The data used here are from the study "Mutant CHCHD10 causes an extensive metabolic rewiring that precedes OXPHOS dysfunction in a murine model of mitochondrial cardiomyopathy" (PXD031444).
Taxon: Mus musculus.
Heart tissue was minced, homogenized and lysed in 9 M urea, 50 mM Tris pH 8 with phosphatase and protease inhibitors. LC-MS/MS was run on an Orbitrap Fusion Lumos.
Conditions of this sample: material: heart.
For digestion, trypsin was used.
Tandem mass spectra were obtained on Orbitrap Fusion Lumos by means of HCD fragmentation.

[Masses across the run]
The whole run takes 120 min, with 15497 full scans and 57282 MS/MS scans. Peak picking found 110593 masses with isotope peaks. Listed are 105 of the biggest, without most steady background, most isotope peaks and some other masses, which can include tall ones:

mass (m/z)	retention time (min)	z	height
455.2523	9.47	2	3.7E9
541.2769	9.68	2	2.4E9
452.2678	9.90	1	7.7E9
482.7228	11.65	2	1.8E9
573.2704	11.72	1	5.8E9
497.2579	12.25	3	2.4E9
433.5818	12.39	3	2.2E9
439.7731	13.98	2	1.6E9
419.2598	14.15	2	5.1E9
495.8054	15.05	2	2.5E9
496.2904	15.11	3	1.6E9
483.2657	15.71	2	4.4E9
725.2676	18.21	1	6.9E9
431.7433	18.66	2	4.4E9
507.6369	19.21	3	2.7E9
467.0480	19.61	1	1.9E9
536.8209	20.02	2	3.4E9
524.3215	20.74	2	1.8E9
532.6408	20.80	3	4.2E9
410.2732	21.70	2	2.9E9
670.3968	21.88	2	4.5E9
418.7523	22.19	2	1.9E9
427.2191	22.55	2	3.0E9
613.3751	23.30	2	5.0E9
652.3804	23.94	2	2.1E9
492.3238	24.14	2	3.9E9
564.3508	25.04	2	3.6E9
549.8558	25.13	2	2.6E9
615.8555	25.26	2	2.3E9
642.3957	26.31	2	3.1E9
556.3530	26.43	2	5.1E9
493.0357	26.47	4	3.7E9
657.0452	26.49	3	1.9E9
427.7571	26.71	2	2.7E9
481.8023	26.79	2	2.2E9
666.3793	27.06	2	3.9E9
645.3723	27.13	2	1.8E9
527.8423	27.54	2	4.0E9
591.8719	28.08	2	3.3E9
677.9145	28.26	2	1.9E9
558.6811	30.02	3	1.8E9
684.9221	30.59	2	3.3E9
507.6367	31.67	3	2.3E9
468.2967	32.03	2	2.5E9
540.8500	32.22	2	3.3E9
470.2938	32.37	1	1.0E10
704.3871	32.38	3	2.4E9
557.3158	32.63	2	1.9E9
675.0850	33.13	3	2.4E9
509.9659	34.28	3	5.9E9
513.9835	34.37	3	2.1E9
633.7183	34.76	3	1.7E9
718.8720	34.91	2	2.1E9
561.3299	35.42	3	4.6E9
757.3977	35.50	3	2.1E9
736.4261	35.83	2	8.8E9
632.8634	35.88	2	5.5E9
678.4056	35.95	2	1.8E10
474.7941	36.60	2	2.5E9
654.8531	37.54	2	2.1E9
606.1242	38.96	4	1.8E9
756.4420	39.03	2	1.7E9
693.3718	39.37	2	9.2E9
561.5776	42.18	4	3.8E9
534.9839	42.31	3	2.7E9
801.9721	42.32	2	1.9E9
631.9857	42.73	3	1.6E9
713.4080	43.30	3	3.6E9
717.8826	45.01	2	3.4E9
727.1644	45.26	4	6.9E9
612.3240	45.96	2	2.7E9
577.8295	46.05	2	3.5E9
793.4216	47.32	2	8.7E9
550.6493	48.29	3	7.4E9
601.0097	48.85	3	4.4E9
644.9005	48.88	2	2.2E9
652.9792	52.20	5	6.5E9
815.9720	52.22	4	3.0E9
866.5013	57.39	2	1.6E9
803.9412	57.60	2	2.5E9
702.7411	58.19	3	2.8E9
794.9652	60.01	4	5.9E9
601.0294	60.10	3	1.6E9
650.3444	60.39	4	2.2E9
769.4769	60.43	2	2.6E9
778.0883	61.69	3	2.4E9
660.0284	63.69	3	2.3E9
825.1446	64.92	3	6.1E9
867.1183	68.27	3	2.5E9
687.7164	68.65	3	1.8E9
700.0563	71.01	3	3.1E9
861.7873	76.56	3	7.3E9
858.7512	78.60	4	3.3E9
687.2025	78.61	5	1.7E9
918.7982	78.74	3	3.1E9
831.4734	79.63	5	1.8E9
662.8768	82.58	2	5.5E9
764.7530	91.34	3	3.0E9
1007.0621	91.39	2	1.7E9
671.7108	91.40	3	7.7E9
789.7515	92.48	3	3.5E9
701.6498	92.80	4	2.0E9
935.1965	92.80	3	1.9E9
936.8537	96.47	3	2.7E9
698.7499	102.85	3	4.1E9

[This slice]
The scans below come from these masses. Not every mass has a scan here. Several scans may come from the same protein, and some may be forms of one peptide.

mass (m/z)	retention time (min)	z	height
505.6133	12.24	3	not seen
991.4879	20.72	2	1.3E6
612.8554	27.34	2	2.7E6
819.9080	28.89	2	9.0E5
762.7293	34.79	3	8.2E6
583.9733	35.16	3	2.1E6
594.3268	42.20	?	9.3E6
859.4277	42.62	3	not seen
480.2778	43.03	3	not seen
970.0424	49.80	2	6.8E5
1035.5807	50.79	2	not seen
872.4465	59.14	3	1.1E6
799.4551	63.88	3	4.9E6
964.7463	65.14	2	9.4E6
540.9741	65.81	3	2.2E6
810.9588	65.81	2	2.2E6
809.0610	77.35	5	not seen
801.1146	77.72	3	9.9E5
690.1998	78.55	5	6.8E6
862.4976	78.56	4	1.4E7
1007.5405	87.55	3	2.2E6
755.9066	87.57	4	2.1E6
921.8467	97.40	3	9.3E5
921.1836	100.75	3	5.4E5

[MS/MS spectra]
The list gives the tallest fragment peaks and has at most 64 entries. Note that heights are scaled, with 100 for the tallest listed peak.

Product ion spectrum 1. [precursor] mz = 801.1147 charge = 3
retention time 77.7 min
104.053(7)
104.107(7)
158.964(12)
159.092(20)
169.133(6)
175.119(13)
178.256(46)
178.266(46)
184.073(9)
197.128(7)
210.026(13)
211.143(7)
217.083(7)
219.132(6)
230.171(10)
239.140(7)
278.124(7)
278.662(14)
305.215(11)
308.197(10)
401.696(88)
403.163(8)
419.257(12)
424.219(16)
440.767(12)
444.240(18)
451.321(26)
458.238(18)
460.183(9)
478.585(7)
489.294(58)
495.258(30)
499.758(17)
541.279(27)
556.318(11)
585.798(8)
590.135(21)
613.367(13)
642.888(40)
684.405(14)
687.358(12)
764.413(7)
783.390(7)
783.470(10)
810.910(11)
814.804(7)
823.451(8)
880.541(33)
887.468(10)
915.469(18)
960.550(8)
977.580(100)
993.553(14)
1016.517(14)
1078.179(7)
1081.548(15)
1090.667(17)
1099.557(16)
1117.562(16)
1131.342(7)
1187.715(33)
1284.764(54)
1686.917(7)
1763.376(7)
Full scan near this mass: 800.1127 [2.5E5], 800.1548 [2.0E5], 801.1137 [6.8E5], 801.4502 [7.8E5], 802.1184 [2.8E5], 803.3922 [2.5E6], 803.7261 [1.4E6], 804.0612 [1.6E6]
Ion assignments: 175.119 is y1 +R; 613.367 is y5; 684.405 is y6 +A; 783.470 is y7 +V; 440.767 is y8 2+ +P; 977.580 is y9 +P; 489.294 is y9 2+; 1090.667 is y10 +L; 1187.715 is y11 +P; 1284.764 is y12 +P; 642.888 is y12 2+; 419.257 is b1 +(tmtpro)-N; 556.318 is b2 +H; 278.662 is b2 2+; 687.358 is b3 +M; 401.696 is b4 2+ +D; 915.469 is b5 +I; 458.238 is b5 2+; 1016.517 is b6 +T; 1117.562 is b7 +T; 960.550 is y9-NH3; 499.758 is b6-H2O 2+; 1099.557 is b7-H2O; 887.468 is a5; 169.133 is int PV-CO; 197.128 is int PV; 211.143 is int PL; 308.197 is int PPL; 104.053 is Imm-M; 305.215 is cleaved tag
Peptide candidates:
1. (tmtpro)-NHMDITTPPLPPVAPEVLR (0.99)
From: Constitutive coactivator of PPAR-gamma-like protein 1 (FAM120A, Q6A0A9)

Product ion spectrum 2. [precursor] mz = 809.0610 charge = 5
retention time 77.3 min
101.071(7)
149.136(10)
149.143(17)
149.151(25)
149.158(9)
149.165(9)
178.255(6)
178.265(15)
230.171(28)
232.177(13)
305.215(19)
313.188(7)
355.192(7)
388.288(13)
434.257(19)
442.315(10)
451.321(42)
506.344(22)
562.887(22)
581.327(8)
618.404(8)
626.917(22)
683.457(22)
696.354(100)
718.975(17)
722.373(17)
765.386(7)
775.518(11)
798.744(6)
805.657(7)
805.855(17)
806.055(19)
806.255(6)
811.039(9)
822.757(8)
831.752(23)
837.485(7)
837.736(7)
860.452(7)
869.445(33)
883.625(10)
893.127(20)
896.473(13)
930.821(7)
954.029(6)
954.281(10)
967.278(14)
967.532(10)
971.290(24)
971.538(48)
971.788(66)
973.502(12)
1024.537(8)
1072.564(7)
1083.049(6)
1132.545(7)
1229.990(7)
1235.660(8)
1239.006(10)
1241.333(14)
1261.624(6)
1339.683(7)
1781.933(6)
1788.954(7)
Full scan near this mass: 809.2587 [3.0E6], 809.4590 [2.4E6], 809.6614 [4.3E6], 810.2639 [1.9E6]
Ion assignments: 451.321 is y1 +K(tmtpro); 883.625 is y2 +K(tmtpro); 442.315 is y2 2+; 506.344 is y3 2+ +Q; 562.887 is y4 2+ +L; 626.917 is y5 2+ +Q; 683.457 is y6 2+ +I; 434.257 is b1 +(tmtpro)-E; 581.327 is b2 +F; 618.404 is y5-NH3 2+; 101.071 is Imm-Q; 305.215 is cleaved tag
Peptide candidates:
1. (tmtpro)-EFEM(ox)SNLQSK(tmtpro)IEDEQAIGIQLQK(tmtpro)K(tmtpro) with an M+2 precursor (0.85)
From: Myosin-2 (Myh2, G3UW82)

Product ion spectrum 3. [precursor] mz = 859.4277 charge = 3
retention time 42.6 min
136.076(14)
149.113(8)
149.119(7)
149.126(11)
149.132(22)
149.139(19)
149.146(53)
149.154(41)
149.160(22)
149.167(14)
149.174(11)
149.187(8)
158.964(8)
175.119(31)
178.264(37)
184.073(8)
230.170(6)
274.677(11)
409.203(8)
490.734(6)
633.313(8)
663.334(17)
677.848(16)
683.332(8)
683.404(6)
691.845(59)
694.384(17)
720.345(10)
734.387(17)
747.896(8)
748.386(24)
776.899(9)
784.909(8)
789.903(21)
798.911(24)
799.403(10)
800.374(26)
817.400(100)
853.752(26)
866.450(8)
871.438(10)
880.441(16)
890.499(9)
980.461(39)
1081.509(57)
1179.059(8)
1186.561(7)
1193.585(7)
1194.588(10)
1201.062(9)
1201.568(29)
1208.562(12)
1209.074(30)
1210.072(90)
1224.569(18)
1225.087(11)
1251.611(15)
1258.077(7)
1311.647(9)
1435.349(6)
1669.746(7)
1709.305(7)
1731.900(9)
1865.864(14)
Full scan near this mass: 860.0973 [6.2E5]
Ion assignments: 175.119 is y1 +R; 633.313 is y5; 720.345 is y6 +S; 817.400 is y7 +P; 409.203 is y7 2+; 980.461 is y8 +Y; 490.734 is y8 2+; 1081.509 is y9 +T; 1194.588 is y10 +I; 1251.611 is y11 +G; 683.332 is y12 2+ +N; 1669.746 is y15 +C(cam)GS; 1865.864 is y17 +PV; 274.677 is b2 2+ +(tmtpro)-SR; 663.334 is b9 2+; 691.845 is b10 2+ +G; 748.386 is b11 2+ +I; 798.911 is b12 2+ +T; 880.441 is b13 2+ +Y; 800.374 is y7-NH3; 694.384 is b3-NH3; 890.499 is b5-NH3; 789.903 is b12-H2O 2+; 871.438 is b13-H2O 2+; 853.752 is p-NH3 3+; 136.076 is Imm-Y
Peptide candidates:
1. (tmtpro)-SRYPVC(cam)GSNGITYPSGC(cam)QLR (0.99)
From: Insulin-like growth factor-binding protein 7 (Igfbp7, Q61581)

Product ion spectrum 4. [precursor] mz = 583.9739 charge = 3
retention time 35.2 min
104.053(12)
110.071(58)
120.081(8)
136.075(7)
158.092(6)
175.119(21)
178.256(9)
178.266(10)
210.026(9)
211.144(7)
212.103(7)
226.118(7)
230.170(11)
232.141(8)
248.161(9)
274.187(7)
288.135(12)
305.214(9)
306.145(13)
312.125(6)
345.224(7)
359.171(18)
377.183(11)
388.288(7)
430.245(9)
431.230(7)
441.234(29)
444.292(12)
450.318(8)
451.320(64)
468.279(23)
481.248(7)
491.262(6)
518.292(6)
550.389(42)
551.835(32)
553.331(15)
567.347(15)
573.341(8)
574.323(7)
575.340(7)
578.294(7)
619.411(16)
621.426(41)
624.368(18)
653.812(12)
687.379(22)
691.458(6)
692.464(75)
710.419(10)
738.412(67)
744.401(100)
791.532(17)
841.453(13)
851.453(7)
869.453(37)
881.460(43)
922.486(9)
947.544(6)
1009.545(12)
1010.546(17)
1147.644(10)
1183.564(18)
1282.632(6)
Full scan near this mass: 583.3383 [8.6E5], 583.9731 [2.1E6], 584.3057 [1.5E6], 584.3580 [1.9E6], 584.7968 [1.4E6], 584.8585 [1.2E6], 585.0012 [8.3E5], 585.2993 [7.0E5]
Ion assignments: 175.119 is y1 +R; 232.141 is y2 +G; 345.224 is y3 +L; 444.292 is y4 +V; 573.341 is y5 +E; 687.379 is y6 +N; 744.401 is y7 +G; 881.460 is y8 +H; 441.234 is y8 2+; 1183.564 is y11 +GNM; 1282.632 is y12 +V; 468.279 is b1 +(tmtpro)-Y; 567.347 is b2 +V; 624.368 is b3 +G; 738.412 is b4 +N; 869.453 is b5 +M; 653.812 is b9 2+; 158.092 is y1-NH3; 710.419 is a4; 841.453 is a5; 578.294 is p-NH3 3+; 104.053 is Imm-M; 110.071 is Imm-H; 136.075 is Imm-Y; 305.214 is cleaved tag
Peptide candidates:
1. (tmtpro)-YVGNMHGNEVLGR (0.99)
From: Carboxypeptidase N catalytic chain (Cpn1, Q9JJN5)

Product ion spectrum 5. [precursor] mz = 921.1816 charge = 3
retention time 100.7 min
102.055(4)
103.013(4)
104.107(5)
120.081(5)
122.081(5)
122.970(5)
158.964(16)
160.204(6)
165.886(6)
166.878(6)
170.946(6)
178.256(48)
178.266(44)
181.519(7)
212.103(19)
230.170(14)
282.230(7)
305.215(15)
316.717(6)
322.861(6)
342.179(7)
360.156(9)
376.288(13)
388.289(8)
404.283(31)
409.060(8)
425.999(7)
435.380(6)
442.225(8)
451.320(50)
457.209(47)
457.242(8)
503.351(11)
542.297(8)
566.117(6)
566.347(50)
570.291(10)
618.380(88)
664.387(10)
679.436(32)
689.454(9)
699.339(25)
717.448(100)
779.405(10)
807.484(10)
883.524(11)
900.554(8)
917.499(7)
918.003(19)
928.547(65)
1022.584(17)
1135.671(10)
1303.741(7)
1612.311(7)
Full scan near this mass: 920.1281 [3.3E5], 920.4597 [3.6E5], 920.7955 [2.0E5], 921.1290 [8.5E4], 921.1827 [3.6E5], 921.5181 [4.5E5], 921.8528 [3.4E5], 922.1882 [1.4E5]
Ion assignments: 451.320 is y1 +K(tmtpro); 566.347 is y2 +D; 679.436 is y3 +L; 807.484 is y4 +Q; 1022.584 is y6 +TN; 1135.671 is y7 +L; 917.499 is y13 2+; 404.283 is b1 +(tmtpro)-V; 503.351 is b2 +V; 618.380 is b3 +D; 717.448 is b4 +V; 928.547 is b6 +PN; 376.288 is a1; 689.454 is a4; 900.554 is a6; 212.103 is int PN; 342.179 is int PPF; 360.156 is int PFD; 457.209 is int PPFD; 457.242 is int LTNQ; 570.291 is int PPFDL; 699.339 is int PPFDLE; 102.055 is Imm-E; 120.081 is Imm-F; 305.215 is cleaved tag
Peptide candidates:
1. (tmtpro)-VVDVPNPPFDLELTNQLDK(tmtpro) (0.99)
From: Isoform 2 of Neuronal cell adhesion molecule (Nrcam, Q810U4-2)

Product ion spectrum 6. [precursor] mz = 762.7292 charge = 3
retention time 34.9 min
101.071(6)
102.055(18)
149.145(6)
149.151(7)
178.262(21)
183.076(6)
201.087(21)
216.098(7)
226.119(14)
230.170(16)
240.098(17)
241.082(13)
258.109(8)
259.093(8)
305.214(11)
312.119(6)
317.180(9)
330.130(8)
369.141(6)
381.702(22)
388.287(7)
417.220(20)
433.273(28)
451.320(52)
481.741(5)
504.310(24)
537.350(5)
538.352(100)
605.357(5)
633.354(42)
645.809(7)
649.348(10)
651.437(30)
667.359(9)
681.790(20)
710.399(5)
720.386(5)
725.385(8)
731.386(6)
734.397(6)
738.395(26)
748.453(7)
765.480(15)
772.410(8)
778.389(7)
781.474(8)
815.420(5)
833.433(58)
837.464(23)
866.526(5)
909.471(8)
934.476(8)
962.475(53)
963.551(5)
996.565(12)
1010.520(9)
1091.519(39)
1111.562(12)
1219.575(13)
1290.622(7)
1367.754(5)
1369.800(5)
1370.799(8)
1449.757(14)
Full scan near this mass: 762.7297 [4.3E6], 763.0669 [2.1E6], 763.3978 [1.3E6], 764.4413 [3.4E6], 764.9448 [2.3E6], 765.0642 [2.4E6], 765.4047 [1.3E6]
Ion assignments: 451.320 is y1 +K(tmtpro); 538.352 is y2 +S; 651.437 is y3 +L; 765.480 is y4 +N; 866.526 is y5 +T; 433.273 is b1 +(tmtpro)-Q; 504.310 is b2 +A; 633.354 is b3 +E; 833.433 is b5 +EA; 962.475 is b6 +E; 1091.519 is b7 +E; 1219.575 is b8 +Q; 748.453 is y4-NH3; 963.551 is y6-NH3; 815.420 is b5-H2O; 605.357 is a3; 934.476 is a6; 183.076 is int AE-H2O; 201.087 is int AE; 216.098 is int QS; 240.098 is int EQ-H2O; 241.082 is int EE-H2O; 258.109 is int EQ; 259.093 is int EE; 312.119 is int AEE-H2O; 330.130 is int AEE; 101.071 is Imm-Q; 102.055 is Imm-E; 305.214 is cleaved tag
Peptide candidates:
1. (tmtpro)-QAEEAEEQSNTNLSK(tmtpro) (0.99)
From: Myosin-2 (Myh2, G3UW82)

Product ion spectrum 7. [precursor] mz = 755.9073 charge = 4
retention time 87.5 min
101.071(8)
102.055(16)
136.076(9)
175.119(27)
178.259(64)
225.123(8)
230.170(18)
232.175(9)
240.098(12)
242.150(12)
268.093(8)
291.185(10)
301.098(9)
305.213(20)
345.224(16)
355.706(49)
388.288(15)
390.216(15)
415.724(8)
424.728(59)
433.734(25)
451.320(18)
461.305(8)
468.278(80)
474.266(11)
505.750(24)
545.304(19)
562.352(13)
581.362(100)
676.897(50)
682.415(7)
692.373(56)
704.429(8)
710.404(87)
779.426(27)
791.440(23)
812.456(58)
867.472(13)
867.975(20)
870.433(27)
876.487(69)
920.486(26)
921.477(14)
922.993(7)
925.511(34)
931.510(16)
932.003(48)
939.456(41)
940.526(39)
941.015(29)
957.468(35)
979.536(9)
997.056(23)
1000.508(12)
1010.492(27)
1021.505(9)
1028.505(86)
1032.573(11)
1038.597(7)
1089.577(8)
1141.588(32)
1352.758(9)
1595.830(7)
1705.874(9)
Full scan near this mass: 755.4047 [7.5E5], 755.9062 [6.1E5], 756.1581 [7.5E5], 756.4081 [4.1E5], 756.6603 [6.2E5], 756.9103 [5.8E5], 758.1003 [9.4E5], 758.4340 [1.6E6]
Ion assignments: 175.119 is y1 +R; 345.224 is y3 +AV; 474.266 is y4 +E; 545.304 is y5 +A; 692.373 is y6 +F; 791.440 is y7 +V; 920.486 is y8 +E; 676.897 is y9 2+ +K(tmtpro); 812.456 is y12 2+ +DGV; 876.487 is y13 2+ +Q; 997.056 is y15 2+ +LQ; 1032.573 is y16 2+ +A; 468.278 is b1 +(tmtpro)-Y; 581.362 is b2 +L; 710.404 is b3 +E; 870.433 is b4 +C(cam); 957.468 is b5 +S; 1028.505 is b6 +A; 1141.588 is b7 +L; 867.472 is y13-H2O 2+; 867.975 is y13-NH3 2+; 931.510 is y14-H2O 2+; 932.003 is y14-NH3 2+; 939.456 is b5-H2O; 1010.492 is b6-H2O; 682.415 is a3; 1000.508 is a6; 242.150 is int LQ; 562.352 is int K(tmtpro)E; 704.429 is int DGVK(tmtpro); 101.071 is Imm-Q; 102.055 is Imm-E; 136.076 is Imm-Y; 305.213 is cleaved tag
Peptide candidates:
1. (tmtpro)-YLEC(cam)SALQQDGVK(tmtpro)EVFAEAVR (0.99)
From: Rho-related GTP-binding protein RhoG (Rhog, P84096)

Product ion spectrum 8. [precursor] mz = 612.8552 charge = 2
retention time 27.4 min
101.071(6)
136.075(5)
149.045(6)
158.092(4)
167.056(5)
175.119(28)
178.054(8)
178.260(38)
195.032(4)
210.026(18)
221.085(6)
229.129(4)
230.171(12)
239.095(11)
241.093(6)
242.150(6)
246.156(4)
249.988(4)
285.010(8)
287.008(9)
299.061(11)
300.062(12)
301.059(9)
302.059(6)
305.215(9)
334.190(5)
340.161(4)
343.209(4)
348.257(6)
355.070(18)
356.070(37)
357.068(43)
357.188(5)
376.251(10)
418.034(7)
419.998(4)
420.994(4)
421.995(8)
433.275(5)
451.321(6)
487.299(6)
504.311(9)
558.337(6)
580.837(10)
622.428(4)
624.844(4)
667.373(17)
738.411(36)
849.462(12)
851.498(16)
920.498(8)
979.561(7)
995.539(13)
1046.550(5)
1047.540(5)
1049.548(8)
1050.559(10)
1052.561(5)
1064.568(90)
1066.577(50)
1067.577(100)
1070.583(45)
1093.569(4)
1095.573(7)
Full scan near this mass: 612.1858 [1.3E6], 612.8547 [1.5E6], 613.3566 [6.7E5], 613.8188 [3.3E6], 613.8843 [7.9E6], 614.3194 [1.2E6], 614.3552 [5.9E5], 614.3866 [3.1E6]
Ion assignments: 175.119 is y1 +R; 246.156 is y2 +A; 487.299 is y4 +IQ; 558.337 is y5 +A; 849.462 is y8 +GAY; 376.251 is b1 +(tmtpro)-A; 433.275 is b2 +G; 504.311 is b3 +A; 667.373 is b4 +Y; 738.411 is b5 +A; 851.498 is b6 +I; 979.561 is b7 +Q; 158.092 is y1-NH3; 229.129 is y2-NH3; 357.188 is y3-NH3; 348.257 is a1; 101.071 is Imm-Q; 136.075 is Imm-Y; 305.215 is cleaved tag
Peptide candidates:
1. (tmtpro)-AGAYAIQAR (0.99)
From: Uncharacterized protein (1810009N02Rik, Q9D927)

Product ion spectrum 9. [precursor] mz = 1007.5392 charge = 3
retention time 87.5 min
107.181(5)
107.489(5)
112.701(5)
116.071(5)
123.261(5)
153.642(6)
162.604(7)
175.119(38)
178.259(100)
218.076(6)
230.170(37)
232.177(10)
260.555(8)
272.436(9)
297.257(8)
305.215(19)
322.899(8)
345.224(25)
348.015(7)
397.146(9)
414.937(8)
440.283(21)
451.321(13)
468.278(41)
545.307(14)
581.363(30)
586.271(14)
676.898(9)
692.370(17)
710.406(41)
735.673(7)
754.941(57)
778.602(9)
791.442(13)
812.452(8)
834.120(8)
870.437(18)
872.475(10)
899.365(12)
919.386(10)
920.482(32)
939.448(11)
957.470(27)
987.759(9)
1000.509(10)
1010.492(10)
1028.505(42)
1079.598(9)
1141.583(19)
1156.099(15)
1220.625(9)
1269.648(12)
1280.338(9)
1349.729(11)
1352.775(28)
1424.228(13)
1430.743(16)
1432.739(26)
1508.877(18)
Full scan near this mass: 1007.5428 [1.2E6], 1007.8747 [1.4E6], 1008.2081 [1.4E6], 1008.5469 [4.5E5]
Same neutral mass as scan 7, in a different charge state and at about the same time. The peaks in common include that scan's y1, y3, y5, y6, y7, y8, y9 2+ and y12 2+.
Ion assignments: 175.119 is y1 +R; 345.224 is y3 +AV; 545.307 is y5 +AE; 692.370 is y6 +F; 791.442 is y7 +V; 920.482 is y8 +E; 1352.775 is y9 +K(tmtpro); 676.898 is y9 2+; 1508.877 is y11 +GV; 754.941 is y11 2+; 812.452 is y12 2+ +D; 1156.099 is y18 2+; 1220.625 is y19 2+ +E; 468.278 is b1 +(tmtpro)-Y; 581.363 is b2 +L; 710.406 is b3 +E; 870.437 is b4 +C(cam); 957.470 is b5 +S; 1028.505 is b6 +A; 1141.583 is b7 +L; 1269.648 is b8 +Q; 939.448 is b5-H2O; 1010.492 is b6-H2O; 440.283 is a1; 1000.509 is a6; 305.215 is cleaved tag
Peptide candidates:
1. (tmtpro)-YLEC(cam)SALQQDGVK(tmtpro)EVFAEAVR (0.99)
From: Rho-related GTP-binding protein RhoG (Rhog, P84096)

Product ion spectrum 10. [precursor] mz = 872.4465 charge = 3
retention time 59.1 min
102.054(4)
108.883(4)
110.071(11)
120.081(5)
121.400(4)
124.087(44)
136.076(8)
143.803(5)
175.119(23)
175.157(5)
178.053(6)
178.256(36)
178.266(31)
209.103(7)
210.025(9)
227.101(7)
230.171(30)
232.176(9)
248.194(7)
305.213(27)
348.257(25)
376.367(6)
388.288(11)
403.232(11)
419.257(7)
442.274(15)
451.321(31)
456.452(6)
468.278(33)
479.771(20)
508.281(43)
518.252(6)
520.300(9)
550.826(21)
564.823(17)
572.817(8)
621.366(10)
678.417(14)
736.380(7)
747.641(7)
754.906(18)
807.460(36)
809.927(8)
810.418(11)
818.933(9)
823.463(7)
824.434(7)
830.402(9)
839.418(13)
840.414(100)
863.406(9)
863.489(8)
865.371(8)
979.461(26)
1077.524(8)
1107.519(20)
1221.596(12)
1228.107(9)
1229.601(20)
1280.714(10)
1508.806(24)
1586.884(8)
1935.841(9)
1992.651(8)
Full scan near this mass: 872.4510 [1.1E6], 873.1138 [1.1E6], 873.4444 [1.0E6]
Ion assignments: 451.321 is y1 +K(tmtpro); 1280.714 is y8; 1508.806 is y10 +PM; 754.906 is y10 2+; 818.933 is y11 2+ +Q; 419.257 is b1 +(tmtpro)-N; 520.300 is b2 +T; 736.380 is b4 +SE; 979.461 is b6 +QD; 1107.519 is b7 +Q; 809.927 is y11-H2O 2+; 810.418 is y11-NH3 2+; 102.054 is Imm-E; 305.213 is cleaved tag
Peptide candidates:
1. (tmtpro)-NTSEQDQPMGGWEMIRK(tmtpro) (0.90)
From: Lamin-B1 (Lmnb1, P14733)

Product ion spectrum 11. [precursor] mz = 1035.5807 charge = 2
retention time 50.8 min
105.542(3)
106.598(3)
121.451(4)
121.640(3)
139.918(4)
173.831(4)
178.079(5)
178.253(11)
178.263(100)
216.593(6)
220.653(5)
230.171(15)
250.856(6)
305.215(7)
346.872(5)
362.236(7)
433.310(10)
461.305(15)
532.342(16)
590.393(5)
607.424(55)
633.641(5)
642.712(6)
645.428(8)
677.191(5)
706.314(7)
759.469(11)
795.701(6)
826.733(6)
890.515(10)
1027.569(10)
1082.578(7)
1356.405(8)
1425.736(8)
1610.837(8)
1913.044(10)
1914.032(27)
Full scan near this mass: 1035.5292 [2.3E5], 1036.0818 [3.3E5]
Ion assignments: 607.424 is y2 +K(tmtpro)R; 1425.736 is y9; 362.236 is b1 +(tmtpro)-G; 461.305 is b2 +V; 532.342 is b3 +A; 645.428 is b4 +I; 759.469 is b5 +N; 890.515 is b6 +M; 590.393 is y2-NH3; 433.310 is a2; 305.215 is cleaved tag
Peptide candidates:
1. (tmtpro)-GVAINMVTEEDK(tmtpro)R (0.99)
From: Eukaryotic initiation factor 4A-I (Eif4a1, P60843)

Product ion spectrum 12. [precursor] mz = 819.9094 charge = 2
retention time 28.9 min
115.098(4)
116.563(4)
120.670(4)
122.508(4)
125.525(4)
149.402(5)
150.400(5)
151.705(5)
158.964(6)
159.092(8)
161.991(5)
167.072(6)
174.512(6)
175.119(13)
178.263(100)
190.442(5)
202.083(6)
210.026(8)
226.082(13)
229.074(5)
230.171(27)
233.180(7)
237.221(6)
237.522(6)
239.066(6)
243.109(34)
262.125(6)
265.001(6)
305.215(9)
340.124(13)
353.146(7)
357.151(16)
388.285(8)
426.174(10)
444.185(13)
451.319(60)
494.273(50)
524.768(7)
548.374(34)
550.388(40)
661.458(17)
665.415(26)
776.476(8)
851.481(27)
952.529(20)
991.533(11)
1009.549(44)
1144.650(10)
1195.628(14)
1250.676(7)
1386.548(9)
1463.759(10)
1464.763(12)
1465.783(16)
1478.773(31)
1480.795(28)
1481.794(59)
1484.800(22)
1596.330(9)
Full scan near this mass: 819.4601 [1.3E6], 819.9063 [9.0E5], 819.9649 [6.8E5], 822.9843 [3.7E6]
Ion assignments: 451.319 is y1 +K(tmtpro); 550.388 is y2 +V; 665.415 is y3 +D; 851.481 is y5 +GE; 952.529 is y6 +T; 1009.549 is y7 +G; 1195.628 is y8 +W; 243.109 is b2 +NQ; 357.151 is b3 +N; 444.185 is b4 +S; 991.533 is y7-H2O; 226.082 is b2-NH3; 340.124 is b3-NH3; 426.174 is b4-H2O; 159.092 is Imm-W; 305.215 is cleaved tag
Peptide candidates:
1. NQNSWGTGEDVK(tmtpro) (0.99)
From: Lamin-B1 (Lmnb1, P14733)

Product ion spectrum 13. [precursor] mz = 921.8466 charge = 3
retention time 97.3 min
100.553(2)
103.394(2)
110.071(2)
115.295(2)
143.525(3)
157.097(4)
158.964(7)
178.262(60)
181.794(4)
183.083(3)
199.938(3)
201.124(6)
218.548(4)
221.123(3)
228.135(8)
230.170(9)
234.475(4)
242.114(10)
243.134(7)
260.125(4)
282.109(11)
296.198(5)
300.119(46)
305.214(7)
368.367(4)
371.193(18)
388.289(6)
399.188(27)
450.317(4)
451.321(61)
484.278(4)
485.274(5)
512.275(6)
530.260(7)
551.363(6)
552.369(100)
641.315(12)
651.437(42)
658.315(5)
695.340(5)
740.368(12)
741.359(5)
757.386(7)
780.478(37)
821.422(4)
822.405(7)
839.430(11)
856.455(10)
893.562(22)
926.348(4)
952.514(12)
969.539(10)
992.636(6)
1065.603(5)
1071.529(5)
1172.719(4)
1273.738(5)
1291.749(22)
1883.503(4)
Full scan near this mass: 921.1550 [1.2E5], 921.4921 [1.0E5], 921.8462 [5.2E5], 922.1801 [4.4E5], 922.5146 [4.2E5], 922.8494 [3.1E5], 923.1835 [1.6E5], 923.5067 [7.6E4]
Ion assignments: 451.321 is y1 +K(tmtpro); 552.369 is y2 +T; 651.437 is y3 +V; 780.478 is y4 +E; 893.562 is y5 +L; 992.636 is y6 +V; 1291.749 is y9 +PSD; 228.135 is b2 +LN; 530.260 is b5 +SNT; 658.315 is b6 +Q; 757.386 is b7 +V; 856.455 is b8 +V; 969.539 is b9 +L; 1273.738 is y9-H2O; 839.430 is b8-NH3; 952.514 is b9-NH3; 1065.603 is b10-NH3; 201.124 is int LS; 242.114 is int SAT-H2O; 243.134 is int LE; 260.125 is int SAT; 282.109 is int PSD-H2O; 300.119 is int PSD; 399.188 is int PSDV; 512.275 is int PSDVL; 641.315 is int PSDVLE; 305.214 is cleaved tag
Peptide candidates:
1. LNSNTQVVLLSATMPSDVLEVTK(tmtpro) (0.99)
From: Eukaryotic initiation factor 4A-I (Eif4a1, P60843)

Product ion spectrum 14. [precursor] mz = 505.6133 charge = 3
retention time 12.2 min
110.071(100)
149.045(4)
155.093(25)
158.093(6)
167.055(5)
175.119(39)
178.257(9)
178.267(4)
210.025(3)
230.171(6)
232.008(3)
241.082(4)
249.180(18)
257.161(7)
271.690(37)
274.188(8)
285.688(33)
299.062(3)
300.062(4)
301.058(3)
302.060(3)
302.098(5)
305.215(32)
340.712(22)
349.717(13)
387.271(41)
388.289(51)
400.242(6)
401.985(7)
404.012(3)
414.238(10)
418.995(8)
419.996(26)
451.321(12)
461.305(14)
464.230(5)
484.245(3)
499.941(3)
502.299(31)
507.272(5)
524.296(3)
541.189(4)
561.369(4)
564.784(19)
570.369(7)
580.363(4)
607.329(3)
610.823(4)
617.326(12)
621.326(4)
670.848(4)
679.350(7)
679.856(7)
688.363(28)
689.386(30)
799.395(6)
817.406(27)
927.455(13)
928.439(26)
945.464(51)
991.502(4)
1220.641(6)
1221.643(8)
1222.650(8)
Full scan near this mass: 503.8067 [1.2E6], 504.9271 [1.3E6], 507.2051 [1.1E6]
Ion assignments: 175.119 is y1 +R; 274.188 is y2 +V; 387.271 is y3 +L; 502.299 is y4 +D; 617.326 is y5 +D; 564.784 is b6 2+; 621.326 is b7 2+ +L; 158.093 is y1-NH3; 257.161 is y2-NH3; 110.071 is Imm-H; 305.215 is cleaved tag
Peptide candidates:
1. (tmtpro)-HHRYDDLVR (0.98)
From: Carboxypeptidase N catalytic chain (Cpn1, Q9JJN5)

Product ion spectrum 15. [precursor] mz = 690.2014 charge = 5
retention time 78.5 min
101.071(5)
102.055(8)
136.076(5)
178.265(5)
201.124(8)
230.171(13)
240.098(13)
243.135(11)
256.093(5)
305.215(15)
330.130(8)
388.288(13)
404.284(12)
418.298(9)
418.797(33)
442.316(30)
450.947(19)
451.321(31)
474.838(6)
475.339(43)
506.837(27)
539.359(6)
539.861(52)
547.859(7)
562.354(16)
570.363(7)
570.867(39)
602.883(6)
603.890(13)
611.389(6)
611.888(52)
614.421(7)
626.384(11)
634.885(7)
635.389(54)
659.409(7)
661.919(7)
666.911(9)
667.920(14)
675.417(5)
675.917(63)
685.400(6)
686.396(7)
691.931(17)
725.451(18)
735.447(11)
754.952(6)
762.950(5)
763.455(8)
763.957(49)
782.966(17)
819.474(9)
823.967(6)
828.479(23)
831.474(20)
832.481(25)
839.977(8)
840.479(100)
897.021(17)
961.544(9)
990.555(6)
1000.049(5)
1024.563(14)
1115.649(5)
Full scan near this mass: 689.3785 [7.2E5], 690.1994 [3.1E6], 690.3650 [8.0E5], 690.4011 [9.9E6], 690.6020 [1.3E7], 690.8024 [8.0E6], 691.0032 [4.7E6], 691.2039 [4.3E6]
Ion assignments: 451.321 is y1 +K(tmtpro); 442.316 is y2 2+ +K(tmtpro); 506.837 is y3 2+ +E; 570.867 is y4 2+ +Q; 635.389 is y5 2+ +E; 691.931 is y6 2+ +L; 735.447 is y7 2+ +S; 763.957 is y8 2+ +G; 828.479 is y9 2+ +E; 1000.049 is y12 2+ +DDL; 418.298 is b1 +(tmtpro)-I; 611.389 is b5 2+; 675.417 is b6 2+ +Q; 839.977 is b9 2+ +VDD; 562.354 is y4-NH3 2+; 626.384 is y5-H2O 2+; 754.952 is y8-H2O 2+; 819.474 is y9-H2O 2+; 602.883 is b5-NH3 2+; 666.911 is b6-NH3 2+; 831.474 is b9-NH3 2+; 1024.563 is b13-NH3 2+; 330.130 is int VDD; 101.071 is Imm-Q; 102.055 is Imm-E; 305.215 is cleaved tag
Peptide candidates:
1. (tmtpro)-IK(tmtpro)LEQ(deam)QVDDLEGSLEQEK(tmtpro)K(tmtpro) (0.90)
2. (tmtpro)-IK(tmtpro)LEQQ(deam)VDDLEGSLEQEK(tmtpro)K(tmtpro) (0.05)
From: Myosin-2 (Myh2, G3UW82) (or a close relative)

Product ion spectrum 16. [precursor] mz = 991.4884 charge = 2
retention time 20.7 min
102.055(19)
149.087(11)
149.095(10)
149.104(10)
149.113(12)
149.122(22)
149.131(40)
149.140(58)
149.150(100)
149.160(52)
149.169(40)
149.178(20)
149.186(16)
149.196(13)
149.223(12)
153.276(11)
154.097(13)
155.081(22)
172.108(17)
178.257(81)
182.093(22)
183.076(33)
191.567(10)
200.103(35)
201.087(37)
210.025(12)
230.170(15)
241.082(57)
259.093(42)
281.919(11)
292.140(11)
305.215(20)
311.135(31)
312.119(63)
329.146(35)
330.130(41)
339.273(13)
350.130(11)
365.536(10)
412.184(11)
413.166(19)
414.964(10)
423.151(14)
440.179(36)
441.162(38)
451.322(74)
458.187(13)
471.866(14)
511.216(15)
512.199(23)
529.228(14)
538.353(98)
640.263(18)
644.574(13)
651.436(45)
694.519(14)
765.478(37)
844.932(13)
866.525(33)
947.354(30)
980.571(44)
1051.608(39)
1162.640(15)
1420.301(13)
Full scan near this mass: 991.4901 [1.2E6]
Compared with scan 6, this peptide measures about 304.20 Da lighter. Recurring here: that scan's y1, y2, y3, y4 and y5. Moved by the same mass: scan 6's b2 to 200.103, b3 to 329.146, b5 to 529.228.
Ion assignments: 451.322 is y1 +K(tmtpro); 538.353 is y2 +S; 651.436 is y3 +L; 765.478 is y4 +N; 866.525 is y5 +T; 980.571 is y6 +N; 200.103 is b2 +QA; 329.146 is b3 +E; 458.187 is b4 +E; 529.228 is b5 +A; 182.093 is b2-H2O; 183.076 is b2-NH3; 311.135 is b3-H2O; 312.119 is b3-NH3; 440.179 is b4-H2O; 441.162 is b4-NH3; 511.216 is b5-H2O; 512.199 is b5-NH3; 640.263 is b6-H2O; 172.108 is a2; 201.087 is int AE; 241.082 is int EE-H2O; 259.093 is int EE; 330.130 is int AEE; 102.055 is Imm-E; 305.215 is cleaved tag
Peptide candidates:
1. QAEEAEEQSNTNLSK(tmtpro) (0.99)
From: Myosin-2 (Myh2, G3UW82)

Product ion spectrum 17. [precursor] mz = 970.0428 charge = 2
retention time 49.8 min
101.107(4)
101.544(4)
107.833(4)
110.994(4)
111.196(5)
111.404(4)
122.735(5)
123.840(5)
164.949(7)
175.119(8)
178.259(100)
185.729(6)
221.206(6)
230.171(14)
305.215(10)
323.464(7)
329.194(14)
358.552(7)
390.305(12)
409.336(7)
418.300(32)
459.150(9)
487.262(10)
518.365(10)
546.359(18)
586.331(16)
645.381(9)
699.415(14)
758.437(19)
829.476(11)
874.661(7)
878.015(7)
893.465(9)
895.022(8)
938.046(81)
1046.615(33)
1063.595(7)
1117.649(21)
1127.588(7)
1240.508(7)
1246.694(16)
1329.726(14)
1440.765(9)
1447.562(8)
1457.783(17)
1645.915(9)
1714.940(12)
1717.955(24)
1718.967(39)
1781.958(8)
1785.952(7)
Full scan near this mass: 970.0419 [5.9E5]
Ion assignments: 175.119 is y1 +R; 329.194 is y3 +PG; 487.262 is y5 +GT; 586.331 is y6 +V; 699.415 is y7 +I; 1046.615 is y10 +PHI; 1117.649 is y11 +A; 1246.694 is y12 +E; 418.300 is b1 +(tmtpro)-L; 546.359 is b2 +Q; 1127.588 is b7; 1329.726 is y13-CH4SO; 1457.783 is y14-CH4SO; 758.437 is b4-CH4SO; 829.476 is b5-CH4SO; 1063.595 is b7-CH4SO; 390.305 is a1; 518.365 is a2; 938.046 is p-CH4SO 2+; 305.215 is cleaved tag
Peptide candidates:
1. (tmtpro)-LQM(ox)EAPHIIVGTPGR (0.99)
From: Eukaryotic initiation factor 4A-I (Eif4a1, P60843)

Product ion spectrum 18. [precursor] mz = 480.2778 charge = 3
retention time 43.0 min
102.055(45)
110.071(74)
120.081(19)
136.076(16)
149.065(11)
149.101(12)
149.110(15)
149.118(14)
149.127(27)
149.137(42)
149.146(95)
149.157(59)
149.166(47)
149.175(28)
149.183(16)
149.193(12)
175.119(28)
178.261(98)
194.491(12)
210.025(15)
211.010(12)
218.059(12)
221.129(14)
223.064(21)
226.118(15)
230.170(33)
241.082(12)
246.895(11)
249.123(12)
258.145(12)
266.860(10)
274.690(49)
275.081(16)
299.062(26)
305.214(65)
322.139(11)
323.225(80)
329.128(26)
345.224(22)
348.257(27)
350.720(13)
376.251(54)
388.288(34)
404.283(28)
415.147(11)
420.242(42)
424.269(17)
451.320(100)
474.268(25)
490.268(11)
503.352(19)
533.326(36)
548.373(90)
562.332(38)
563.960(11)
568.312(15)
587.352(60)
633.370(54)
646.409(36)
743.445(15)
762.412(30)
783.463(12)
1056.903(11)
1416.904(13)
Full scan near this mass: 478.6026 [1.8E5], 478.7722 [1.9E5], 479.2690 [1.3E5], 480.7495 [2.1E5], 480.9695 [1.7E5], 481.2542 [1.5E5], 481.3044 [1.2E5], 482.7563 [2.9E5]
Ion assignments: 451.320 is y1 +K(tmtpro); 548.373 is y2 +P; 274.690 is y2 2+; 376.251 is b1 +(tmtpro)-A; 562.332 is b2 +W; 633.370 is b3 +A; 762.412 is b4 +E; 348.257 is a1; 474.268 is p-H2O 3+; 102.055 is Imm-E; 305.214 is cleaved tag
Peptide candidates:
1. (tmtpro)-AWAEEPK(tmtpro) (0.98)
From: Carbamoyl-phosphate synthetase 2, aspartate transcarbamylase, and dihydroorotase (Cad, F6S3Z3)

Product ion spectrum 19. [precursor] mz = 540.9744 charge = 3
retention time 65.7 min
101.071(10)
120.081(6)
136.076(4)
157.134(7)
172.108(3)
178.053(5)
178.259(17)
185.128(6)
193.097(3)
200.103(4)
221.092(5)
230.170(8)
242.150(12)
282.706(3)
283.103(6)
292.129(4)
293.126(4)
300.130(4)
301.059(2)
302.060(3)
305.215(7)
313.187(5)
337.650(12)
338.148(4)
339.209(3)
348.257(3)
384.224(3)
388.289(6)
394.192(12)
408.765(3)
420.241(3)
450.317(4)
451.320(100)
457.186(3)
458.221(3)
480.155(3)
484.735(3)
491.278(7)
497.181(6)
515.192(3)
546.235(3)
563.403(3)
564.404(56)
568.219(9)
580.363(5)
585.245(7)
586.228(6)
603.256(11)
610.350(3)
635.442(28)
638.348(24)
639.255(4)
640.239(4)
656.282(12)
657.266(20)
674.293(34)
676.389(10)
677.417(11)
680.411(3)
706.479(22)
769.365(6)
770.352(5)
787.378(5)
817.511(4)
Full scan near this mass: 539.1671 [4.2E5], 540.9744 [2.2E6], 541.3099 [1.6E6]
Ion assignments: 451.320 is y1 +K(tmtpro); 564.404 is y2 +L; 282.706 is y2 2+; 635.442 is y3 +A; 706.479 is y4 +A; 300.130 is b3 +QGN; 603.256 is b6 +MTA; 674.293 is b7 +A; 787.378 is b8 +L; 817.511 is y5-NH3; 283.103 is b3-NH3; 515.192 is b5-NH3; 585.245 is b6-H2O; 586.228 is b6-NH3; 656.282 is b7-H2O; 657.266 is b7-NH3; 769.365 is b8-H2O; 770.352 is b8-NH3; 101.071 is a1; 157.134 is int AL-CO; 172.108 is int QA-CO; 185.128 is int AL; 200.103 is int QA; 242.150 is int LQ; 313.187 is int ALQ; 384.224 is int AALQ; 305.215 is cleaved tag
Peptide candidates:
1. QGNMTAALQAALK(tmtpro) (0.99)
From: Actin-related protein 2/3 complex subunit 5 (Arpc5, Q9CPW4)

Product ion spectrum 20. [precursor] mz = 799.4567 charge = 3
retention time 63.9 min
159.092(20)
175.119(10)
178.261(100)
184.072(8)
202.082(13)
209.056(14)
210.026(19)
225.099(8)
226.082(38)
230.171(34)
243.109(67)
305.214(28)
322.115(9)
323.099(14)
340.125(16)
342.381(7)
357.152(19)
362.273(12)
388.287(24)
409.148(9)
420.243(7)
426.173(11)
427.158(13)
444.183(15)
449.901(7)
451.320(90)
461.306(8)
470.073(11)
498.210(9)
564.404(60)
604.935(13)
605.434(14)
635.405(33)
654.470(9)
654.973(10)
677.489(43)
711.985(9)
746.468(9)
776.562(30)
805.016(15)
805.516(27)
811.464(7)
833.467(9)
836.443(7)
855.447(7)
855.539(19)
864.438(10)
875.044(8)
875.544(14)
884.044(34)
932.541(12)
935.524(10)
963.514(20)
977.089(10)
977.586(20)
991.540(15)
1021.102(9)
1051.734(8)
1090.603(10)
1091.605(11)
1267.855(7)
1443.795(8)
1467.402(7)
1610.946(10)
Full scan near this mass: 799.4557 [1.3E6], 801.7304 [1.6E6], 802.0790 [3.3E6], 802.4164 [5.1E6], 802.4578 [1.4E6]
Relative to scan 12, the neutral mass is about 757.54 Da heavier. The peaks in common include scan 12's b2, b3, b4 and y1.
Ion assignments: 451.320 is y1 +K(tmtpro); 564.404 is y2 +L; 677.489 is y3 +I; 776.562 is y4 +V; 604.935 is y5 2+ +K(tmtpro); 654.470 is y6 2+ +V; 711.985 is y7 2+ +D; 805.016 is y9 2+ +GE; 855.539 is y10 2+ +T; 884.044 is y11 2+ +G; 977.089 is y12 2+ +W; 243.109 is b2 +NQ; 357.152 is b3 +N; 444.183 is b4 +S; 875.044 is y11-H2O 2+; 875.544 is y11-NH3 2+; 225.099 is b2-H2O; 226.082 is b2-NH3; 340.125 is b3-NH3; 426.173 is b4-H2O; 427.158 is b4-NH3; 184.072 is int NS-H2O; 202.082 is int NS; 159.092 is Imm-W; 305.214 is cleaved tag; 605.434 is y5 2+ 13C; 654.973 is y6 2+ 13C; 805.516 is y9 2+ 13C; 977.586 is y12 2+ 13C
Peptide candidates:
1. NQNSWGTGEDVK(tmtpro)VILK(tmtpro) (0.99)
From: Lamin-B1 (Lmnb1, P14733)

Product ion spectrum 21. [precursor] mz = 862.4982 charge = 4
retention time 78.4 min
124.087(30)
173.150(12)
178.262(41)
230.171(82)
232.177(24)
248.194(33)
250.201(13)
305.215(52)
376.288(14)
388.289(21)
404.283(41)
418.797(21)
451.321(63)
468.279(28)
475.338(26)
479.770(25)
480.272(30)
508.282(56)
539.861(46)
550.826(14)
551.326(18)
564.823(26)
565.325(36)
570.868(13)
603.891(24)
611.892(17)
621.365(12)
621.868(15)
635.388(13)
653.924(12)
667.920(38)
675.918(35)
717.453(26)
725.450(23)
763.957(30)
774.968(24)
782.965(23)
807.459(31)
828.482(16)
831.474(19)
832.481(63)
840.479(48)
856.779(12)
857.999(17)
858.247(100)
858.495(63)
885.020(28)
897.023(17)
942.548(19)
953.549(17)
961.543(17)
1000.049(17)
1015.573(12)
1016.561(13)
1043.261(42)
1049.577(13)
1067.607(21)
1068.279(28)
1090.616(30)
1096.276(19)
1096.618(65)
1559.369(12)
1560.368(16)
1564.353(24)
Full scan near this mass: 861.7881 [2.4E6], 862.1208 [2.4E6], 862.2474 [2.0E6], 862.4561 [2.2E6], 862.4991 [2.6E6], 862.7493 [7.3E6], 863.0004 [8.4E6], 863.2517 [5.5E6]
Ion assignments: 451.321 is y1 +K(tmtpro); 570.868 is y4 2+ +QEK(tmtpro); 635.388 is y5 2+ +E; 763.957 is y8 2+ +GSL; 828.482 is y9 2+ +E; 885.020 is y10 2+ +L; 1000.049 is y12 2+ +DD; 1049.577 is y13 2+ +V; 831.474 is b9-NH3 2+; 857.999 is p-H2O 4+; 858.247 is p-NH3 4+; 305.215 is cleaved tag; 858.495 is p-NH3 4+ 13C
Peptide candidates:
1. (tmtpro)-IK(tmtpro)LEQQ(deam)VDDLEGSLEQEK(tmtpro)K(tmtpro) (0.40)
2. (tmtpro)-IK(tmtpro)LEQ(deam)QVDDLEGSLEQEK(tmtpro)K(tmtpro) (0.35)
3. (tmtpro)-IK(tmtpro)LEQQVDDLEGSLEQEK(tmtpro)K(tmtpro) with an M+1 precursor (0.15)
From: Myosin-2 (Myh2, G3UW82) (or a close relative)

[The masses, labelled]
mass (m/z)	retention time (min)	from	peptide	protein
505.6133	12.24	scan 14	(tmtpro)-HHRYDDLVR	Cpn1
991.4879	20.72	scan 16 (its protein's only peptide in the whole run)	QAEEAEEQSNTNLSK(tmtpro)	Myh2 (rests on one peptide)
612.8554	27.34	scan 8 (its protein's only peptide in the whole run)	(tmtpro)-AGAYAIQAR	Uncharacterized protein (Q9D927) (rests on one peptide)
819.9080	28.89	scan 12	NQNSWGTGEDVK(tmtpro)	Lmnb1
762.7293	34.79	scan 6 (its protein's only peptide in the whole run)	(tmtpro)-QAEEAEEQSNTNLSK(tmtpro)	Myh2 (rests on one peptide)
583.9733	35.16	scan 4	(tmtpro)-YVGNMHGNEVLGR	Cpn1
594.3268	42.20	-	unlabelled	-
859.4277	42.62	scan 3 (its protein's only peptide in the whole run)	(tmtpro)-SRYPVC(cam)GSNGITYPSGC(cam)QLR	Igfbp7 (rests on one peptide)
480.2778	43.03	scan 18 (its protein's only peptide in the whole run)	(tmtpro)-AWAEEPK(tmtpro)	Cad (rests on one peptide)
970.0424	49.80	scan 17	(tmtpro)-LQM(ox)EAPHIIVGTPGR	Eif4a1
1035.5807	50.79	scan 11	(tmtpro)-GVAINMVTEEDK(tmtpro)R	Eif4a1
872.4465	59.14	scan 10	(tmtpro)-NTSEQDQPMGGWEMIRK(tmtpro)	Lmnb1
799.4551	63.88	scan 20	NQNSWGTGEDVK(tmtpro)VILK(tmtpro)	Lmnb1
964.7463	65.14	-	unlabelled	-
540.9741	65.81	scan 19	QGNMTAALQAALK(tmtpro)	Arpc5
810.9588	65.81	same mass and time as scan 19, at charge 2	QGNMTAALQAALK(tmtpro)	Arpc5
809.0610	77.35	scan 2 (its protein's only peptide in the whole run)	(tmtpro)-EFEM(ox)SNLQSK(tmtpro)IEDEQAIGIQLQK(tmtpro)K(tmtpro) with an M+2 precursor	Myh2 (rests on one peptide)
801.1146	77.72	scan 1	(tmtpro)-NHMDITTPPLPPVAPEVLR	FAM120A
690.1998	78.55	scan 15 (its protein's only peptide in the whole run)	(tmtpro)-IK(tmtpro)LEQ(deam)QVDDLEGSLEQEK(tmtpro)K(tmtpro) (site uncertain)	Myh2 (or a close relative) (rests on one peptide)
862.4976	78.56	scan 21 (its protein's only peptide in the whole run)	(tmtpro)-IK(tmtpro)LEQQ(deam)VDDLEGSLEQEK(tmtpro)K(tmtpro) (modification uncertain)	Myh2 (or a close relative) (rests on one peptide)
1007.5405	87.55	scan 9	(tmtpro)-YLEC(cam)SALQQDGVK(tmtpro)EVFAEAVR	Rhog
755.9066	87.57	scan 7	(tmtpro)-YLEC(cam)SALQQDGVK(tmtpro)EVFAEAVR	Rhog
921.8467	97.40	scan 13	LNSNTQVVLLSATMPSDVLEVTK(tmtpro)	Eif4a1
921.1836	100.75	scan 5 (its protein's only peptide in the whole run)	(tmtpro)-VVDVPNPPFDLELTNQLDK(tmtpro)	Nrcam (rests on one peptide)

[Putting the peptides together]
- Scans 2, 6, 15, 16 and 21: 3 peptides of Myosin-2 (Myh2, G3UW82). These scans cover residues 1032-1050, 1091-1114 and 1888-1902 of its 1942 residues. 1 of the peptides could also come from a close relative.
- Scans 4 and 14: 2 peptides of Carboxypeptidase N catalytic chain (Cpn1, Q9JJN5). These scans cover residues 25-33 and 81-93 of its 457 residues.
- Scans 10, 12 and 20: 3 peptides of Lamin-B1 (Lmnb1, P14733). These scans cover residues 459-475 and 518-533 of its 588 residues.
- Scans 11, 13 and 17: 3 peptides of Eukaryotic initiation factor 4A-I (Eif4a1, P60843). These scans cover residues 147-161, 203-225 and 370-382 of its 406 residues.